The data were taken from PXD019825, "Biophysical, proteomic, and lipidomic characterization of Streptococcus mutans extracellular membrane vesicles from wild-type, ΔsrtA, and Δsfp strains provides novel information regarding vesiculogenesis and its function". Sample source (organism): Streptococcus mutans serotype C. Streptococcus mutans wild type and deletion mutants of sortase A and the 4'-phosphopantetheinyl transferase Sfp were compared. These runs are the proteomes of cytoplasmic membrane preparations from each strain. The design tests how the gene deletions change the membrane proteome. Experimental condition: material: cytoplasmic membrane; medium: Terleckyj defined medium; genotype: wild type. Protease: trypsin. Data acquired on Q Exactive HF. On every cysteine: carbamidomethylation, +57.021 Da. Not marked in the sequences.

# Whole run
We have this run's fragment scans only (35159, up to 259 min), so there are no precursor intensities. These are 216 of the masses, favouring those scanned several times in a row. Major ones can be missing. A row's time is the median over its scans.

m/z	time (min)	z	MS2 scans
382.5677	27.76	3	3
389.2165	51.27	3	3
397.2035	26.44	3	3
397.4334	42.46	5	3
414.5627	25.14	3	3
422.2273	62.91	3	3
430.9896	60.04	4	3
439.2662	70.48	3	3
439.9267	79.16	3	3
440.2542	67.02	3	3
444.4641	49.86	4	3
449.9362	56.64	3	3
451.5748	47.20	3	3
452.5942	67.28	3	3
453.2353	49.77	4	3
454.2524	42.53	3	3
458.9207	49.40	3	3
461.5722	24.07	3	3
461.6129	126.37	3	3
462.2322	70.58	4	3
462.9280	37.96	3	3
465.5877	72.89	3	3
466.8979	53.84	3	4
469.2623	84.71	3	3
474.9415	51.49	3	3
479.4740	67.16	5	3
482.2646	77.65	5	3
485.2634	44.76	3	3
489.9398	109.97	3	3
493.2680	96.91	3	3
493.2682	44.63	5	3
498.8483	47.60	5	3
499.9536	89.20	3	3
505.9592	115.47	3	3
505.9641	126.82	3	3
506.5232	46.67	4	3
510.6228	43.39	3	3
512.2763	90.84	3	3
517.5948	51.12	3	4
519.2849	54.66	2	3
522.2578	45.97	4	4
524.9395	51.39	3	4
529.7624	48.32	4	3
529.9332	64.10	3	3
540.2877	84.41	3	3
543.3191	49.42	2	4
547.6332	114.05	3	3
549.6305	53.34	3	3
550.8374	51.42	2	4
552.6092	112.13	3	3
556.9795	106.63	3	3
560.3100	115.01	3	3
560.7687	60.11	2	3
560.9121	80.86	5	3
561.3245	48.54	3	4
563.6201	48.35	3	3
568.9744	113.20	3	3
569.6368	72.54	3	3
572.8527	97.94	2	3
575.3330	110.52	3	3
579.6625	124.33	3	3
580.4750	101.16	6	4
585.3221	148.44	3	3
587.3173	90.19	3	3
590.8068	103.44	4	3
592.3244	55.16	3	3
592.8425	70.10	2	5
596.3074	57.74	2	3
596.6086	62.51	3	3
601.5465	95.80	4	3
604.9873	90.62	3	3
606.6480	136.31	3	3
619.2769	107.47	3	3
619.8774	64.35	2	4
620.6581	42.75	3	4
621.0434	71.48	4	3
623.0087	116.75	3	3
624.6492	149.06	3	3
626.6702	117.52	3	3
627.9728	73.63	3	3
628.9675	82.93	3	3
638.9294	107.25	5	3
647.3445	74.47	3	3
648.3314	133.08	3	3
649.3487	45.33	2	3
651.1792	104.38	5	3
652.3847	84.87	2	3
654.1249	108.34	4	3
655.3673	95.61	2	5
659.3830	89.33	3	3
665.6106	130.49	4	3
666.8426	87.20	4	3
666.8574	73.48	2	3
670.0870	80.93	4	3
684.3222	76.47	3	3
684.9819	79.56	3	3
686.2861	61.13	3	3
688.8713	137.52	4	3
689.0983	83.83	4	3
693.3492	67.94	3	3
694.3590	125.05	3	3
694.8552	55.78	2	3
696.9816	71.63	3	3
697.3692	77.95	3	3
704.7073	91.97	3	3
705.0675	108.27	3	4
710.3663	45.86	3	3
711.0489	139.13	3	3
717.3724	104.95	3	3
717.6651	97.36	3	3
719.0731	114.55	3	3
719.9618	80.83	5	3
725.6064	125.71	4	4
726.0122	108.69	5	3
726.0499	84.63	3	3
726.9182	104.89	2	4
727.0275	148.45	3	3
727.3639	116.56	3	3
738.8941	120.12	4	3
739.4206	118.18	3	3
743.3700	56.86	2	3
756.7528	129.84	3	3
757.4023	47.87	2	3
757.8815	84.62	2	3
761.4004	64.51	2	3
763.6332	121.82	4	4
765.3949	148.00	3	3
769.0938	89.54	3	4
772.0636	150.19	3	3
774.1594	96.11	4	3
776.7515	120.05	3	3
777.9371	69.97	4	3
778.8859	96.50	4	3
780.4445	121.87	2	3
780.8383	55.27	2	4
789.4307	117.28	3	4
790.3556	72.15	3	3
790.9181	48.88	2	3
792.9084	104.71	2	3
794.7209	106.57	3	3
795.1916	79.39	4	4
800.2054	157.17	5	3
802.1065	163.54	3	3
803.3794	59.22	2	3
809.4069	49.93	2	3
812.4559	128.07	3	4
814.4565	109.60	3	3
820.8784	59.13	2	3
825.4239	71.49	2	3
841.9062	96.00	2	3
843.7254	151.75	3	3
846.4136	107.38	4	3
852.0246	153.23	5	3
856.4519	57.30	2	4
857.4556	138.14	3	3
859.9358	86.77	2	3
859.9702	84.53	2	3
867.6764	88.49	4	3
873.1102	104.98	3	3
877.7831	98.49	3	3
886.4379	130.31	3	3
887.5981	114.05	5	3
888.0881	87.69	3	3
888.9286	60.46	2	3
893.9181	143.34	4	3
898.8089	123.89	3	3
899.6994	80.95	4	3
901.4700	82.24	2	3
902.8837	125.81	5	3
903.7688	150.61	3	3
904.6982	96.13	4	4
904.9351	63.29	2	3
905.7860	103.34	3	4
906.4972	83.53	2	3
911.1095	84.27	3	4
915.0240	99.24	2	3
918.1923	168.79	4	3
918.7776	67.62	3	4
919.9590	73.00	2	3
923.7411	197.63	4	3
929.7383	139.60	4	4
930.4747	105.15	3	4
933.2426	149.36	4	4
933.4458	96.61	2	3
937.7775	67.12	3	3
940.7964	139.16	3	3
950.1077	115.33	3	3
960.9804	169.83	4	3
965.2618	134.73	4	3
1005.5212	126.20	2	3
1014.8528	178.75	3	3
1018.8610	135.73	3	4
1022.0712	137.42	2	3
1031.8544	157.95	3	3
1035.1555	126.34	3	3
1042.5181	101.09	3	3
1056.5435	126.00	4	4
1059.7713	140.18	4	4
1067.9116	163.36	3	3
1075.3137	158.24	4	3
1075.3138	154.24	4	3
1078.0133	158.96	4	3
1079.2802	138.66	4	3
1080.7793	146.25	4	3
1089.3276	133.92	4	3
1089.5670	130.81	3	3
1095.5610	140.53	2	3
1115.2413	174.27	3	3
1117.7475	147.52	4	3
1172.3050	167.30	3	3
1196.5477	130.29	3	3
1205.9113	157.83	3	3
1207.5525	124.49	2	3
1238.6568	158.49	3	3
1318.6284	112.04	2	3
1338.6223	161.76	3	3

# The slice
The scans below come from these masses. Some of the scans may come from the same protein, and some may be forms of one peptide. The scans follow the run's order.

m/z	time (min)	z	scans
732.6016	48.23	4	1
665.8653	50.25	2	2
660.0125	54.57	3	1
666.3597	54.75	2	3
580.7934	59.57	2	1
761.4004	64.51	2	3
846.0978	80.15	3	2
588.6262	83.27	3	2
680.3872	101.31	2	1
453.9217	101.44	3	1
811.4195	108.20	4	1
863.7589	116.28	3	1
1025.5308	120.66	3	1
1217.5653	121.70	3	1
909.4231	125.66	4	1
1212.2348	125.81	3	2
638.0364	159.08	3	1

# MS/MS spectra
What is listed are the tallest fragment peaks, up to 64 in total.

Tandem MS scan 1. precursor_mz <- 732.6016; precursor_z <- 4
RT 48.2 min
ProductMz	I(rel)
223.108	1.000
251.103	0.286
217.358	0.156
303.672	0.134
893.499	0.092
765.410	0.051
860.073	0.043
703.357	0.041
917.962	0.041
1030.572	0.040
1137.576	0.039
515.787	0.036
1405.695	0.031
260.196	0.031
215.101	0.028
Assigned peaks:
y2 +IK	260.196
y6	765.410
y7 +K	893.499
y8 +H	1030.572
y8^2	515.787
y11 +PDY	1405.695
y11^2	703.357
y22^3	860.073
b2 +SY	251.103
a2	223.108
internal VD	215.101
Possible peptides:
* SYVDSNDANKTVNNPDYHKVYDQIK, good, 90%
Protein: Cell division protein FtsX (ftsX, Q8DTL1)

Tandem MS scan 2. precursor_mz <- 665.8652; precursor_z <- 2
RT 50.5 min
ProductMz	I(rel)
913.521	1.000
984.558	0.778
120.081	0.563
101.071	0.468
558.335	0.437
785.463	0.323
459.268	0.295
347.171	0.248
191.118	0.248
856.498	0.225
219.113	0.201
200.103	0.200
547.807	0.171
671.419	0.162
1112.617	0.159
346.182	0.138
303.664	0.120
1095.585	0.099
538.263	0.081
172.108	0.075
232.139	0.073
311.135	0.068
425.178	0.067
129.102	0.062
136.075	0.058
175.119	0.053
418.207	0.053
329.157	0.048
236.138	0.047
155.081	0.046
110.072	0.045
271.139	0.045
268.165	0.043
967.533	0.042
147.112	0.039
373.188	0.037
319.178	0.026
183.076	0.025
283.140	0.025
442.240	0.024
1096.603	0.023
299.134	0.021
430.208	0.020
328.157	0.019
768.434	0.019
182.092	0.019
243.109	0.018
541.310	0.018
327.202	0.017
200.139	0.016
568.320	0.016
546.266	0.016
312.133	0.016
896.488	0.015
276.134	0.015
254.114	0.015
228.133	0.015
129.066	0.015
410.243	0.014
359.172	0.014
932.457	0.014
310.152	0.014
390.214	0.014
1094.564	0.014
Assigned peaks:
y1 +R	175.119
y2 +G	232.139
y3 +N	346.182
y4 +L	459.268
y5 +V	558.335
y6 +I	671.419
y7 +N	785.463
y8 +A	856.498
y9 +G	913.521
y10 +A	984.558
y11 +Q	1112.617
b2 +FA	219.113
b3 +Q	347.171
b4 +A	418.207
b6 +GA	546.266
y4-NH3	442.240
y5-NH3	541.310
y7-NH3	768.434
y9-NH3	896.488
y11-NH3	1095.585
b3-H2O	329.157
b10-H2O	967.533
a2	191.118
a3	319.178
a4	390.214
internal AG	129.066
internal AQ-CO	172.108
internal AQ	200.103
internal NI-CO	200.139
internal NI	228.133
internal GAN	243.109
internal AQA	271.139
internal NIV	327.202
Q immonium	101.071
F immonium	120.081
Possible peptides:
* FAQAGANIVLNGR, firm, 99%
Protein: 3-oxoacyl-[acyl-carrier-protein] reductase (fabG, A0AAX1K2C8)

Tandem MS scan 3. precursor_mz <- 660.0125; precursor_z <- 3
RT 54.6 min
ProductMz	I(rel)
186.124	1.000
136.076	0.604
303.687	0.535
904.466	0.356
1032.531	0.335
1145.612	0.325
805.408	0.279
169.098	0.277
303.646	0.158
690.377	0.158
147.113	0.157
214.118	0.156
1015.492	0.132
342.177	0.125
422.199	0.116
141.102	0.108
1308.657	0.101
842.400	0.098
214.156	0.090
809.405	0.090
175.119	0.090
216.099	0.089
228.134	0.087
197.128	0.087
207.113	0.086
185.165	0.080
Assigned peaks:
y1 +K	147.113
y6	690.377
y7 +D	805.408
y8 +V	904.466
y9 +Q	1032.531
y10 +L	1145.612
b2 +NV	214.118
b3 +Q	342.177
y9-NH3	1015.492
a2	186.124
internal NT	216.099
internal VQ	228.134
Y immonium	136.076
Possible peptides:
* NVQINTYLQVDSKDNVK, firm, 99%
Protein: Cell division protein FtsX (ftsX, Q8DTL1)

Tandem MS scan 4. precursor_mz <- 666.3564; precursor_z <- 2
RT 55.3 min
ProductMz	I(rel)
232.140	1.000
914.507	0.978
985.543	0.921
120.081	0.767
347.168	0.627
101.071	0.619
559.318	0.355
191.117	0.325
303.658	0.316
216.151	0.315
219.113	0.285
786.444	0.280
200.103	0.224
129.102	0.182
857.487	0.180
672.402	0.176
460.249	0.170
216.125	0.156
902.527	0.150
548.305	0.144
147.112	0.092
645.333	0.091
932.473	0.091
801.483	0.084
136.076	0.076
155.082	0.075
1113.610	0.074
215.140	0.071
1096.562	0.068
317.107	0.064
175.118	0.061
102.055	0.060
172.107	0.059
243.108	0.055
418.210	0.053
Against scan 2, the neutral mass is about 0.98 Da heavier. The peaks in common include scan 2's b2, b3, b4, y1 and y2. Moved by the same mass: that scan's y4 to 460.249, y5 to 559.318, y6 to 672.402, y7 to 786.444, y8 to 857.487.
Assigned peaks:
y1 +R	175.118
y2 +G	232.140
y4 +LN(deam)	460.249
y5 +V	559.318
y6 +I	672.402
y7 +N	786.444
y8 +A	857.487
y9 +G	914.507
y11 +QA	1113.610
b2 +FA	219.113
b3 +Q	347.168
b4 +A	418.210
b10	985.543
y11-NH3	1096.562
a2	191.117
internal AQ-CO	172.107
internal AQ	200.103
internal GAN	243.108
Q immonium	101.071
F immonium	120.081
Possible peptides:
* FAQAGANIVLN(deam)GR, firm, 98%
Protein: 3-oxoacyl-[acyl-carrier-protein] reductase (fabG, A0AAX1K2C8)

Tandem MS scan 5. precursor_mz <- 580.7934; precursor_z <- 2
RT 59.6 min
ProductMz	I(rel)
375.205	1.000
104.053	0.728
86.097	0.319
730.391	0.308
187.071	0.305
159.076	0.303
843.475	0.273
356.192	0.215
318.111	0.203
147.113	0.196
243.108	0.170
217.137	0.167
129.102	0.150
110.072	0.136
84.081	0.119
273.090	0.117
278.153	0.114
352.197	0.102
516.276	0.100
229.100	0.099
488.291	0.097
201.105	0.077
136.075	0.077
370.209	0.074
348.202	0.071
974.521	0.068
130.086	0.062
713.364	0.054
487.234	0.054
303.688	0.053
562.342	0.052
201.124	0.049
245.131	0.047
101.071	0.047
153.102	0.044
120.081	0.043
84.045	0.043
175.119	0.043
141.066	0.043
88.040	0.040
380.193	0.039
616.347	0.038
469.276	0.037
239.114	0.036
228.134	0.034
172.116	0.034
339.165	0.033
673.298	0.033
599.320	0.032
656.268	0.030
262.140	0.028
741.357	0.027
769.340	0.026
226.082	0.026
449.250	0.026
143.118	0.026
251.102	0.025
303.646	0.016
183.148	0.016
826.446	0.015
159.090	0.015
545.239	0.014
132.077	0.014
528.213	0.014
Assigned peaks:
y1 +K	147.113
y2 +M	278.153
y3 +P	375.205
y4 +I	488.291
y5 +Q	616.347
y6 +N	730.391
y7 +L	843.475
y8 +M	974.521
b2 +DA	187.071
b3 +M	318.111
b5 +LN	545.239
b6 +Q	673.298
y1-H2O	129.102
y1-NH3	130.086
y5-NH3	599.320
y6-NH3	713.364
y7-NH3	826.446
b5-NH3	528.213
b6-NH3	656.268
a1	88.040
a2	159.076
internal PM-CO	201.105
internal ML-CO	217.137
internal LN	228.134
internal PM	229.100
internal NQ	243.108
internal ML	245.131
internal LNQ	356.192
internal LNQI	469.276
internal MLNQ	487.234
Q-NH3 immonium	84.045
K-NH3 immonium	84.081
L/I immonium	86.097
Q immonium	101.071
M immonium	104.053
Possible peptides:
* DAMLNQIPMK, firm, 99%
Protein: 3-oxoacyl-[acyl-carrier-protein] reductase (fabG, A0AAX1K2C8)

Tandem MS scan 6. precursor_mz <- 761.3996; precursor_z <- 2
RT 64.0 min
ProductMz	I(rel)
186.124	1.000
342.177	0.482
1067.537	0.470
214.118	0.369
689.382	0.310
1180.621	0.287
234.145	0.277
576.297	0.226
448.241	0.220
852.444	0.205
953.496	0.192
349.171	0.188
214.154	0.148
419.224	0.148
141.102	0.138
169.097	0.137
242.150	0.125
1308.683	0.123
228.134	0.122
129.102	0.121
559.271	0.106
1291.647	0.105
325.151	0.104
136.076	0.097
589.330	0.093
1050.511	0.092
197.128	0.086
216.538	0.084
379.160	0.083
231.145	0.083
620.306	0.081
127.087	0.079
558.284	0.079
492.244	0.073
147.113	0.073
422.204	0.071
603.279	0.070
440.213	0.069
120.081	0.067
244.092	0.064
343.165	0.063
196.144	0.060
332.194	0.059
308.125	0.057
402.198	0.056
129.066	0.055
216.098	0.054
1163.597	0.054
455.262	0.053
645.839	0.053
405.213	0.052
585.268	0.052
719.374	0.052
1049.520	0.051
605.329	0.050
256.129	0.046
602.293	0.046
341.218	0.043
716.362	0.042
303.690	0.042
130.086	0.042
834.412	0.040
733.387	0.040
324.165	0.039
Relative to scan 3, this peptide measures about 456.23 Da lighter. Shared peaks include that scan's b2, b3 and y1. Shifted by that mass: that scan's y6 to 234.145 (y2 here), y7 to 349.171 (y3 here), y8 to 448.241 (y4 here), y9 to 576.297 (y5 here), y10 to 689.382 (y6 here).
Assigned peaks:
y1 +K	147.113
y2 +S	234.145
y3 +D	349.171
y4 +V	448.241
y5 +Q	576.297
y6 +L	689.382
y7 +Y	852.444
y8 +T	953.496
y9 +N	1067.537
y10 +I	1180.621
y11 +Q	1308.683
b2 +NV	214.118
b3 +Q	342.177
b4 +I	455.262
y1-H2O	129.102
y1-NH3	130.086
y5-H2O	558.284
y5-NH3	559.271
y9-H2O	1049.520
y9-NH3	1050.511
y10-NH3	1163.597
y11-NH3	1291.647
y11-H2O^2	645.839
b3-H2O	324.165
b3-NH3	325.151
a2	186.124
internal QI-CO	214.154
internal NT	216.098
internal VQ	228.134
internal QI	242.150
internal VQI	341.218
internal NTY	379.160
internal YLQ	405.213
internal INTY	492.244
Y immonium	136.076
Possible peptides:
* NVQINTYLQVDSK, firm, 99%
Protein: Cell division protein FtsX (ftsX, Q8DTL1)

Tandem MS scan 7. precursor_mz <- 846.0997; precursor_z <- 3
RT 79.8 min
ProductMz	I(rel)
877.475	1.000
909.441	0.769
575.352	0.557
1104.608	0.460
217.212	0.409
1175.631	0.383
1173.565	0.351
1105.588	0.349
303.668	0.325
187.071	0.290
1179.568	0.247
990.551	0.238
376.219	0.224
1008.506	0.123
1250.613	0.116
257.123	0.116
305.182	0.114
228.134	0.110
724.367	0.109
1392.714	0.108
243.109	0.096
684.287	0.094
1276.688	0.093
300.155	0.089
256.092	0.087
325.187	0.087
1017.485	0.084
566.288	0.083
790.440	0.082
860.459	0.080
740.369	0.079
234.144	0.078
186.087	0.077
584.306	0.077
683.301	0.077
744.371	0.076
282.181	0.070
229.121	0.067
Assigned peaks:
y2 +SK	234.144
y3 +A	305.182
y4 +A	376.219
y7 +ANY	724.367
y9 +GQ	909.441
y10 +V	1008.506
y12 +GN	1179.568
y13 +A	1250.613
b2 +QG	186.087
b3 +A	257.123
b7	744.371
internal AGN	243.109
Possible peptides:
* QGAIINM(ox)SSVVGLAGNVGQANYAASK, good, 90%
Protein: 3-oxoacyl-[acyl-carrier-protein] reductase (fabG, A0AAX1K2C8)

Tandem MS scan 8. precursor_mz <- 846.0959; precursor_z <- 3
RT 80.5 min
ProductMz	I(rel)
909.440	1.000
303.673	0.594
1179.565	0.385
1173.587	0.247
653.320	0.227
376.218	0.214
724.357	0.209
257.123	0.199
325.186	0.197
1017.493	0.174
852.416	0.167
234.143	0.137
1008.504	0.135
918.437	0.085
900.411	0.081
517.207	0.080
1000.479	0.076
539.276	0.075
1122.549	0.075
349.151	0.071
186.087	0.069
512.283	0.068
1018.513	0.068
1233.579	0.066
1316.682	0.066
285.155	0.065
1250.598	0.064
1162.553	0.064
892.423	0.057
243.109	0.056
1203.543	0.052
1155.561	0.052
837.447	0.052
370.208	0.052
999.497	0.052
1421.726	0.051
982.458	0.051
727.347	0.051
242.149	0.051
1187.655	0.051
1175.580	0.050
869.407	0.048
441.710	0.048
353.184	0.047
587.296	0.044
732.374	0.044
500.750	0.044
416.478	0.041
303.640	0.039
The same precursor as scan 7. The peaks in common include that scan's b3, y2, y4, y7, y9, y10, y12 and y13.
Assigned peaks:
y2 +SK	234.143
y4 +AA	376.218
y5 +Y	539.276
y6 +N	653.320
y7 +A	724.357
y8 +Q	852.416
y9 +G	909.440
y10 +V	1008.504
y11 +N	1122.549
y12 +G	1179.565
y13 +A	1250.598
b2 +QG	186.087
b3 +A	257.123
b4 +I	370.208
b9	918.437
b10 +V	1017.493
b12 +VG	1173.587
y9-NH3	892.423
y12-NH3	1162.553
y13-NH3	1233.579
b4-NH3	353.184
b7-NH3	727.347
b9-H2O	900.411
b10-H2O	999.497
b10-NH3	1000.479
b12-H2O	1155.561
internal GAI	242.149
internal AGN	243.109
internal VGQ	285.155
internal ANY	349.151
Possible peptides:
* QGAIINM(ox)SSVVGLAGNVGQANYAASK, firm, 99%
Protein: 3-oxoacyl-[acyl-carrier-protein] reductase (fabG, A0AAX1K2C8)

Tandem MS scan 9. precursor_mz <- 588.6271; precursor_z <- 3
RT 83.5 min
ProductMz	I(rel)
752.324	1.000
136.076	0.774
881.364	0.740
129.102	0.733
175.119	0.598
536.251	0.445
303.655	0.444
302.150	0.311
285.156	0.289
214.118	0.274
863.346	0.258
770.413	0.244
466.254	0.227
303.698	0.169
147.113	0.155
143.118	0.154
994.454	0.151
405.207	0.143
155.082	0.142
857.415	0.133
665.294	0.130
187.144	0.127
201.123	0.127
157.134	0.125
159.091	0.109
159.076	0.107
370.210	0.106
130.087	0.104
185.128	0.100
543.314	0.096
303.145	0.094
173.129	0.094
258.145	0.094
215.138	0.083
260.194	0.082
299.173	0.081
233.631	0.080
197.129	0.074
Assigned peaks: none
Possible peptides: unassigned

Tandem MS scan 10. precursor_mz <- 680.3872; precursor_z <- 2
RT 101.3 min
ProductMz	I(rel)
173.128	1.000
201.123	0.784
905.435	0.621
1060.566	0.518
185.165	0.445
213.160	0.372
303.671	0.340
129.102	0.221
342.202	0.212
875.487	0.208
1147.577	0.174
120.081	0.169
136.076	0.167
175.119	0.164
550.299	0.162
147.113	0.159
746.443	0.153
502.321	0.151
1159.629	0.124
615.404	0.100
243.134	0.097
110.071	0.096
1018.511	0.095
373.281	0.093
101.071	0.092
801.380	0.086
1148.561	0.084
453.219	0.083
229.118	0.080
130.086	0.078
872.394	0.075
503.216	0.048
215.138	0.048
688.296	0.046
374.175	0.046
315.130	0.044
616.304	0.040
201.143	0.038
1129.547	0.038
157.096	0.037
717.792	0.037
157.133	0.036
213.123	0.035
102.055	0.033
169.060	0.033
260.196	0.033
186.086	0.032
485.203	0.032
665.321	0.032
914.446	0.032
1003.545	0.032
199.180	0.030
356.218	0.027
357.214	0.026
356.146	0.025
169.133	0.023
Assigned peaks:
y1 +K	147.113
y2 +I	260.196
y3 +L	373.281
y4 +E	502.321
y5 +L	615.404
y6 +M	746.443
y7 +E	875.487
y8 +Q	1003.545
y9 +G	1060.566
y10 +V	1159.629
b2 +SL	201.123
b4 +VG	357.214
y1-H2O	129.102
y1-NH3	130.086
a2	173.128
internal VG	157.096
internal LV-CO	185.165
internal GQ	186.086
internal LV	213.160
internal LE-CO	215.138
internal LE	243.134
internal GQE	315.130
internal LEL	356.218
internal EML	374.175
internal EMLE	503.216
Q immonium	101.071
E immonium	102.055
Possible peptides:
* SLVGQEMLELIK, good, 90%
Protein: Zinc-dependent MarR family transcriptional regulator (IGS65_008670, A0AAX1K2R6)

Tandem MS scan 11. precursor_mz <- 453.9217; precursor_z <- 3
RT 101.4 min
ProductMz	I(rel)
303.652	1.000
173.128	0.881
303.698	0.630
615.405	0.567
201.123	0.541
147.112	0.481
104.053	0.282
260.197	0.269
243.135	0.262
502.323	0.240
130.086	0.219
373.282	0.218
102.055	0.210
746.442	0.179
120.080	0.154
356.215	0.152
The same neutral mass as scan 10, in a different charge state and at about the same time. Recurring here: that scan's b2, y1, y2, y3, y4, y5 and y6.
Assigned peaks:
y1 +K	147.112
y2 +I	260.197
y3 +L	373.282
y4 +E	502.323
y5 +L	615.405
y6 +M	746.442
b2 +SL	201.123
y1-NH3	130.086
a2	173.128
internal LE	243.135
internal LEL	356.215
E immonium	102.055
M immonium	104.053
Possible peptides:
* SLVGQEMLELIK, firm, 99%
Protein: Zinc-dependent MarR family transcriptional regulator (IGS65_008670, A0AAX1K2R6)

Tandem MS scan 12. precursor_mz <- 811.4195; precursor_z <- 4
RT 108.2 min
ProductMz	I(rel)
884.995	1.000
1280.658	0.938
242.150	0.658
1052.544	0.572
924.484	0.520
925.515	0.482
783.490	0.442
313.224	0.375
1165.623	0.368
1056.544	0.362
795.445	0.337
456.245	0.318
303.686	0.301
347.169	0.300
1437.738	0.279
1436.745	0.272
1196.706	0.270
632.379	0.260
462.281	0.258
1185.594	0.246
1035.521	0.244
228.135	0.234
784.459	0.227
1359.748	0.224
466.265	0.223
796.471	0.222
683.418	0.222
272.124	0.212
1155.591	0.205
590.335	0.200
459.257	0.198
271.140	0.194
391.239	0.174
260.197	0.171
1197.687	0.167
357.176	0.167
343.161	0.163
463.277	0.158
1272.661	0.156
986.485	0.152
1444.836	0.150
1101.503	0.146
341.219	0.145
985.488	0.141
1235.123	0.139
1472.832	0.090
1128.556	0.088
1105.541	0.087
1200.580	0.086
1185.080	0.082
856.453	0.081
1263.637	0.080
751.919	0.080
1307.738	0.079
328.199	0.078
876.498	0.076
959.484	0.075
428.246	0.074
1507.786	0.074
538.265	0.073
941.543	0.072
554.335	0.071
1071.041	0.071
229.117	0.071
Assigned peaks:
y4	466.265
y7 +FKD	856.453
y8 +E	985.488
y9 +A	1056.544
y10 +V	1155.591
y19^2	1071.041
y20^2 +N(deam)	1128.556
y21^2 +L	1185.080
b3 +FAQ	347.169
y8 isotope	986.485
Possible peptides:
* FAQAGANIVLN(deam)GRSEISQDLVAEFKDYGVK isolated at M+2, good, 90%
Protein: 3-oxoacyl-[acyl-carrier-protein] reductase (fabG, A0AAX1K2C8)

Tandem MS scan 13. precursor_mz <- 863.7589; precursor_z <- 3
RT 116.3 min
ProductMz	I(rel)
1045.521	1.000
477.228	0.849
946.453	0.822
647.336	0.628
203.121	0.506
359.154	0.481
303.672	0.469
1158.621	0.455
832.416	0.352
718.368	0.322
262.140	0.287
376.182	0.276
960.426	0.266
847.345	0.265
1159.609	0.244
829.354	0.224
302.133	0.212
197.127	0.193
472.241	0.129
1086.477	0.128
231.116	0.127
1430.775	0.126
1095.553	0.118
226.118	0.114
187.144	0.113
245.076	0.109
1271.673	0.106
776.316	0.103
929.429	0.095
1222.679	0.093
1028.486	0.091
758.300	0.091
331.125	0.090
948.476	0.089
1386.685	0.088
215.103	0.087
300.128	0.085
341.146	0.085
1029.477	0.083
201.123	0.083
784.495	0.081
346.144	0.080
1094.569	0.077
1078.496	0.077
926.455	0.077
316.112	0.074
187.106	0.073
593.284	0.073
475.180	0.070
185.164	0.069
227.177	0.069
Assigned peaks:
y2 +DK	262.140
y3 +N	376.182
y4 +T	477.228
y6 +GI	647.336
y7 +A	718.368
y8 +N	832.416
y9 +N	946.453
y10 +V	1045.521
y11 +L	1158.621
y12 +I	1271.673
b2 +MV	231.116
b3 +D	346.144
b4 +E	475.180
b7 +ATE	776.316
b8 +A	847.345
b9 +L	960.426
y3-NH3	359.154
y9-NH3	929.429
y10-NH3	1028.486
b7-H2O	758.300
b8-H2O	829.354
b11-H2O	1086.477
a2	203.121
internal SV	187.106
internal VD	215.103
internal IL	227.177
internal DE	245.076
internal NNA	300.128
internal EAT	302.133
internal DEA	316.112
internal TND	331.125
Possible peptides:
* MVDEATEALGSVDILVNNAGITNDK, firm, 99%
Protein: 3-oxoacyl-[acyl-carrier-protein] reductase (fabG, A0AAX1K2C8)

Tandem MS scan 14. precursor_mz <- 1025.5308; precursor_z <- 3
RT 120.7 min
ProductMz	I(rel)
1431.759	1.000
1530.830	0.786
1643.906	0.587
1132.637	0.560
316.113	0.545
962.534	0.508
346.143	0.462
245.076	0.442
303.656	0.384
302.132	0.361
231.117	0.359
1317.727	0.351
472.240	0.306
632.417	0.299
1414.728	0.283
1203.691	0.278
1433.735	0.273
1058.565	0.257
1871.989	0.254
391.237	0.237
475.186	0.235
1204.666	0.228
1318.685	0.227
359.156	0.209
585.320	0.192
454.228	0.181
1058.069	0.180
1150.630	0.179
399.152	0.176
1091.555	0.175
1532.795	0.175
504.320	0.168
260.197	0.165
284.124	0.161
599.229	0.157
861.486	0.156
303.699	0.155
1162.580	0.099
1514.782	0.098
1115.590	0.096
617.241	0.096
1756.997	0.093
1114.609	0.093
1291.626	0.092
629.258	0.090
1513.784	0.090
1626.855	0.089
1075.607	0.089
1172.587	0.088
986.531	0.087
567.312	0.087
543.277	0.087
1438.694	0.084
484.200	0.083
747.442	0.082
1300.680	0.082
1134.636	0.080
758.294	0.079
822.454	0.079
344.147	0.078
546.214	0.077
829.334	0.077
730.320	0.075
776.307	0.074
Compared with scan 13, the neutral mass is about 485.32 Da heavier. The peaks in common include that scan's b2, b3, b4 and b7. Moved by the same mass: that scan's y2 to 747.442 (y6 here), y3 to 861.486 (y7 here), y4 to 962.534 (y8 here), y6 to 1132.637 (y10 here), y7 to 1203.691 (y11 here).
Assigned peaks:
y2 +LK	260.197
y3 +M	391.237
y4 +L	504.320
y5 +K	632.417
y6 +D	747.442
y7 +N	861.486
y8 +T	962.534
y9 +I	1075.607
y10 +G	1132.637
y11 +A	1203.691
y12 +N	1317.727
y13 +N	1431.759
y14 +V	1530.830
y15 +L	1643.906
y15^2	822.454
y16 +I	1756.997
y20^2	1058.069
y21^2 +L	1114.609
y25^2	1300.680
b2 +MV	231.117
b3 +D	346.143
b4 +E	475.186
b5 +A	546.214
b7 +TE	776.307
y13-NH3	1414.728
y14-NH3	1513.784
b6-H2O	629.258
b7-H2O	758.294
b8-H2O	829.334
internal DE	245.076
internal EAT-H2O	284.124
internal EAT	302.132
internal DEA	316.113
internal VDE	344.147
internal GSVD	359.156
y20^2 isotope	1058.565
y14-NH3 isotope	1514.782
Possible peptides:
* MVDEATEALGSVDILVNNAGITNDKLMLK, firm, 99%
Protein: 3-oxoacyl-[acyl-carrier-protein] reductase (fabG, A0AAX1K2C8)

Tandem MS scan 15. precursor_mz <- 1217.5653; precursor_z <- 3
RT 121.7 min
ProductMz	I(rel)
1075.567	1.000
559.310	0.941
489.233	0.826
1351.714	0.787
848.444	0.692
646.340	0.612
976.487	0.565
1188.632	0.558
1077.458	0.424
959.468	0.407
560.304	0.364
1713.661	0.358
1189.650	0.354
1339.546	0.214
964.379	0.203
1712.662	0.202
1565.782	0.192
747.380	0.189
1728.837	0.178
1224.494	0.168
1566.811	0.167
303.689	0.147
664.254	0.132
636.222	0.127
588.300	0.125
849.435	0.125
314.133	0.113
Assigned peaks:
y5	559.310
y6 +S	646.340
y7 +T	747.380
y8 +T	848.444
y9 +Q	976.487
y10 +V	1075.567
y11 +I	1188.632
y12 +Y	1351.714
y14 +DV	1565.782
y15 +Y	1728.837
b6	664.254
b8 +WN	964.379
b9 +L	1077.458
b11 +FD	1339.546
b15	1712.662
y9-NH3	959.468
internal PSE	314.133
internal PLYD	489.233
internal PLYDV	588.300
b15 isotope	1713.661
Possible peptides:
* KTM(ox)GDDWNLFDGDSNPLYDVYIVQTTSPSEVK, good, 90%
Protein: Cell division protein FtsX (ftsX, Q8DTL1)

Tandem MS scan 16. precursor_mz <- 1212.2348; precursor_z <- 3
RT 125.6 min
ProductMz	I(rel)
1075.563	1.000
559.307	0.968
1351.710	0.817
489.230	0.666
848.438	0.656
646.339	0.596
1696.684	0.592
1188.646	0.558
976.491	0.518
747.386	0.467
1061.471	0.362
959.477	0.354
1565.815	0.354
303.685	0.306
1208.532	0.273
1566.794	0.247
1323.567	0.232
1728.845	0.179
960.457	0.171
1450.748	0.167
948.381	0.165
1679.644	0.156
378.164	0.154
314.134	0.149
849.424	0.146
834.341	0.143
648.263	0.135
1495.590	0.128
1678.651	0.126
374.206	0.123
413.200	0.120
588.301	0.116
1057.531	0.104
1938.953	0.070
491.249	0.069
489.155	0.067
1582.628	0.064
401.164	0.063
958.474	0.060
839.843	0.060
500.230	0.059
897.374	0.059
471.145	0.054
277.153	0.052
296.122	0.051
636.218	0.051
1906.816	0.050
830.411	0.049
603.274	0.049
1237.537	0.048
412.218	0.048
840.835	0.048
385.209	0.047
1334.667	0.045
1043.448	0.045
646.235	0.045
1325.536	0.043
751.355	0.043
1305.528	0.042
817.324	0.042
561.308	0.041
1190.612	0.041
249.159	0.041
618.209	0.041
Compared with scan 15, this peptide measures about 15.99 Da lighter. Shared peaks include that scan's y7, y8, y9, y10, y11, y12, y14 and y15. Moved by the same mass: that scan's b6 to 648.263, b8 to 948.381, b9 to 1061.471, b11 to 1323.567, b15 to 1696.684.
Assigned peaks:
y5	559.307
y6 +S	646.339
y7 +T	747.386
y8 +T	848.438
y9 +Q	976.491
y10 +V	1075.563
y11 +I	1188.646
y12 +Y	1351.710
y14 +DV	1565.815
y15 +Y	1728.845
b6	648.263
b7 +W	834.341
b8 +N	948.381
b9 +L	1061.471
b10 +F	1208.532
b11 +D	1323.567
b13 +GD	1495.590
b14 +S	1582.628
b15 +N	1696.684
b16^2 +P	897.374
b17 +L	1906.816
y8-H2O	830.411
y9-H2O	958.474
y9-NH3	959.477
y12-NH3	1334.667
b7-NH3	817.324
b9-H2O	1043.448
b15-H2O	1678.651
b15-NH3	1679.644
b15-H2O^2	839.843
internal LY-CO	249.159
internal LY	277.153
internal PSE-H2O	296.122
internal PSE	314.134
internal PLY	374.206
internal YDV	378.164
internal SPSE	401.164
internal SNPL	412.218
internal PSEV	413.200
internal PLYD	489.230
internal LYDV	491.249
internal PLYDV	588.301
Possible peptides:
* KTMGDDWNLFDGDSNPLYDVYIVQTTSPSEVK, firm, 99%
Protein: Cell division protein FtsX (ftsX, Q8DTL1)

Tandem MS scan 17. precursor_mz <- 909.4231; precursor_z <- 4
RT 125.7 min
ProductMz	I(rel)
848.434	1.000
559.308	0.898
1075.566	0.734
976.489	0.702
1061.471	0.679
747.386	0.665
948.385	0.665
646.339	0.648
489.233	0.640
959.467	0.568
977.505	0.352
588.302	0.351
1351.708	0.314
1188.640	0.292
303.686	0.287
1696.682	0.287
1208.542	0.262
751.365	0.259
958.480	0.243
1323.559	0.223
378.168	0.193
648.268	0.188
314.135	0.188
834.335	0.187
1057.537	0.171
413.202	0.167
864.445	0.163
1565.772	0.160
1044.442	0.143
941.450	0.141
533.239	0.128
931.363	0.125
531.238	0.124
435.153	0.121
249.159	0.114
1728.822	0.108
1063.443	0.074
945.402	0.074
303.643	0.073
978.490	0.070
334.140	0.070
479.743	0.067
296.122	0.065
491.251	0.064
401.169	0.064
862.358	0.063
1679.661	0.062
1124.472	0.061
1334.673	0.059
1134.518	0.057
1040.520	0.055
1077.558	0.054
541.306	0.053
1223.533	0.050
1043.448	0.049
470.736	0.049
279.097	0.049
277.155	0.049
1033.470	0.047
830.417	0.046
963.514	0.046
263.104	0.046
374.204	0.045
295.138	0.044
The same neutral mass as scan 16, in a different charge state and at about the same time. The peaks in common include scan 16's y5, y6, y7, y8, y9, y10, y11 and y12.
Assigned peaks:
y5	559.308
y6 +S	646.339
y7 +T	747.386
y7^2	374.204
y8 +T	848.434
y9 +Q	976.489
y10 +V	1075.566
y11 +I	1188.640
y12 +Y	1351.708
b5	533.239
b6 +D	648.268
b7 +W	834.335
b8 +N	948.385
b9 +L	1061.471
b9^2	531.238
b10 +F	1208.542
b11 +D	1323.559
b15	1696.682
y5-H2O	541.306
y8-H2O	830.417
y9-H2O	958.480
y9-NH3	959.467
y9-H2O^2	479.743
y10-H2O	1057.537
y12-NH3	1334.673
b8-NH3	931.363
b9-H2O	1043.448
b9-NH3	1044.442
b15-NH3	1679.661
b17-NH3^2	945.402
a9	1033.470
internal LY-CO	249.159
internal FD	263.104
internal LY	277.155
internal YD	279.097
internal PSE-H2O	296.122
internal PSE	314.135
internal YDV	378.168
internal PSEV	413.202
internal FDGD	435.153
internal PLYD	489.233
internal LYDV	491.251
internal PLYDV	588.302
internal PLYDVY	751.365
Possible peptides:
* KTMGDDWNLFDGDSNPLYDVYIVQTTSPSEVK, good, 90%
Protein: Cell division protein FtsX (ftsX, Q8DTL1)

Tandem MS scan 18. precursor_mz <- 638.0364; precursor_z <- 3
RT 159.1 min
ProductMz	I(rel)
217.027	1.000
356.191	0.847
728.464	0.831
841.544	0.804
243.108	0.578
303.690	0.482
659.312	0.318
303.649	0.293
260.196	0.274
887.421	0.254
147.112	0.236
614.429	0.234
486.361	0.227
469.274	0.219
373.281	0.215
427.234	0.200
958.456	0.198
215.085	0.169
Assigned peaks:
y1 +K	147.112
y2 +L	260.196
y3 +I	373.281
y4 +I	486.361
y5 +Q	614.429
y6 +N	728.464
y7 +I	841.544
b6	659.312
b8 +ID	887.421
b9 +A	958.456
b2-H2O	215.085
internal NQ	243.108
internal INQ	356.191
internal LINQ	469.274
Possible peptides:
* MTLGQQIDALINQIILK, firm, 99%
Protein: Zinc-dependent MarR family transcriptional regulator (IGS65_008670, A0AAX1K2R6)

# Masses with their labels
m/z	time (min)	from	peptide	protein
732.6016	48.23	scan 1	SYVDSNDANKTVNNPDYHKVYDQIK	ftsX
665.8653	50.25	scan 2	FAQAGANIVLNGR	fabG
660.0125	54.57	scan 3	NVQINTYLQVDSKDNVK	ftsX
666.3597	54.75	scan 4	FAQAGANIVLN(deam)GR	fabG
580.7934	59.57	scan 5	DAMLNQIPMK	fabG
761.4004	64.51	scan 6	NVQINTYLQVDSK	ftsX
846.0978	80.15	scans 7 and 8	QGAIINM(ox)SSVVGLAGNVGQANYAASK	fabG
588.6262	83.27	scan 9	unlabelled	-
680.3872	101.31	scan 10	SLVGQEMLELIK	Zinc-dependent MarR family transcriptional regulator (A0AAX1K2R6)
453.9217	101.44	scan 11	SLVGQEMLELIK	Zinc-dependent MarR family transcriptional regulator (A0AAX1K2R6)
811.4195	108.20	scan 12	FAQAGANIVLN(deam)GRSEISQDLVAEFKDYGVK isolated at M+2	fabG
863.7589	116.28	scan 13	MVDEATEALGSVDILVNNAGITNDK	fabG
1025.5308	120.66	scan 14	MVDEATEALGSVDILVNNAGITNDKLMLK	fabG
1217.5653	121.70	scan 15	KTM(ox)GDDWNLFDGDSNPLYDVYIVQTTSPSEVK	ftsX
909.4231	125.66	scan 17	KTMGDDWNLFDGDSNPLYDVYIVQTTSPSEVK	ftsX
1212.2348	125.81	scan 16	KTMGDDWNLFDGDSNPLYDVYIVQTTSPSEVK	ftsX
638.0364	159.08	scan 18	MTLGQQIDALINQIILK	Zinc-dependent MarR family transcriptional regulator (A0AAX1K2R6)

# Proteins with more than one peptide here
- Scans 1, 3, 6, 15, 16 and 17: 4 peptides of Cell division protein FtsX (ftsX, Q8DTL1). These scans cover residues 57-98 and 120-151 of its 311 residues.
- Scans 2, 4, 5, 7, 8, 12, 13 and 14: 6 peptides of 3-oxoacyl-[acyl-carrier-protein] reductase (fabG, A0AAX1K2C8). These scans cover residues 25-54, 71-99, 132-157 and 200-209 of its 244 residues.
- Scans 10, 11 and 18: 2 peptides of Zinc-dependent MarR family transcriptional regulator (IGS65_008670, A0AAX1K2R6). These scans cover residues 1-17 and 74-85 of its 148 residues.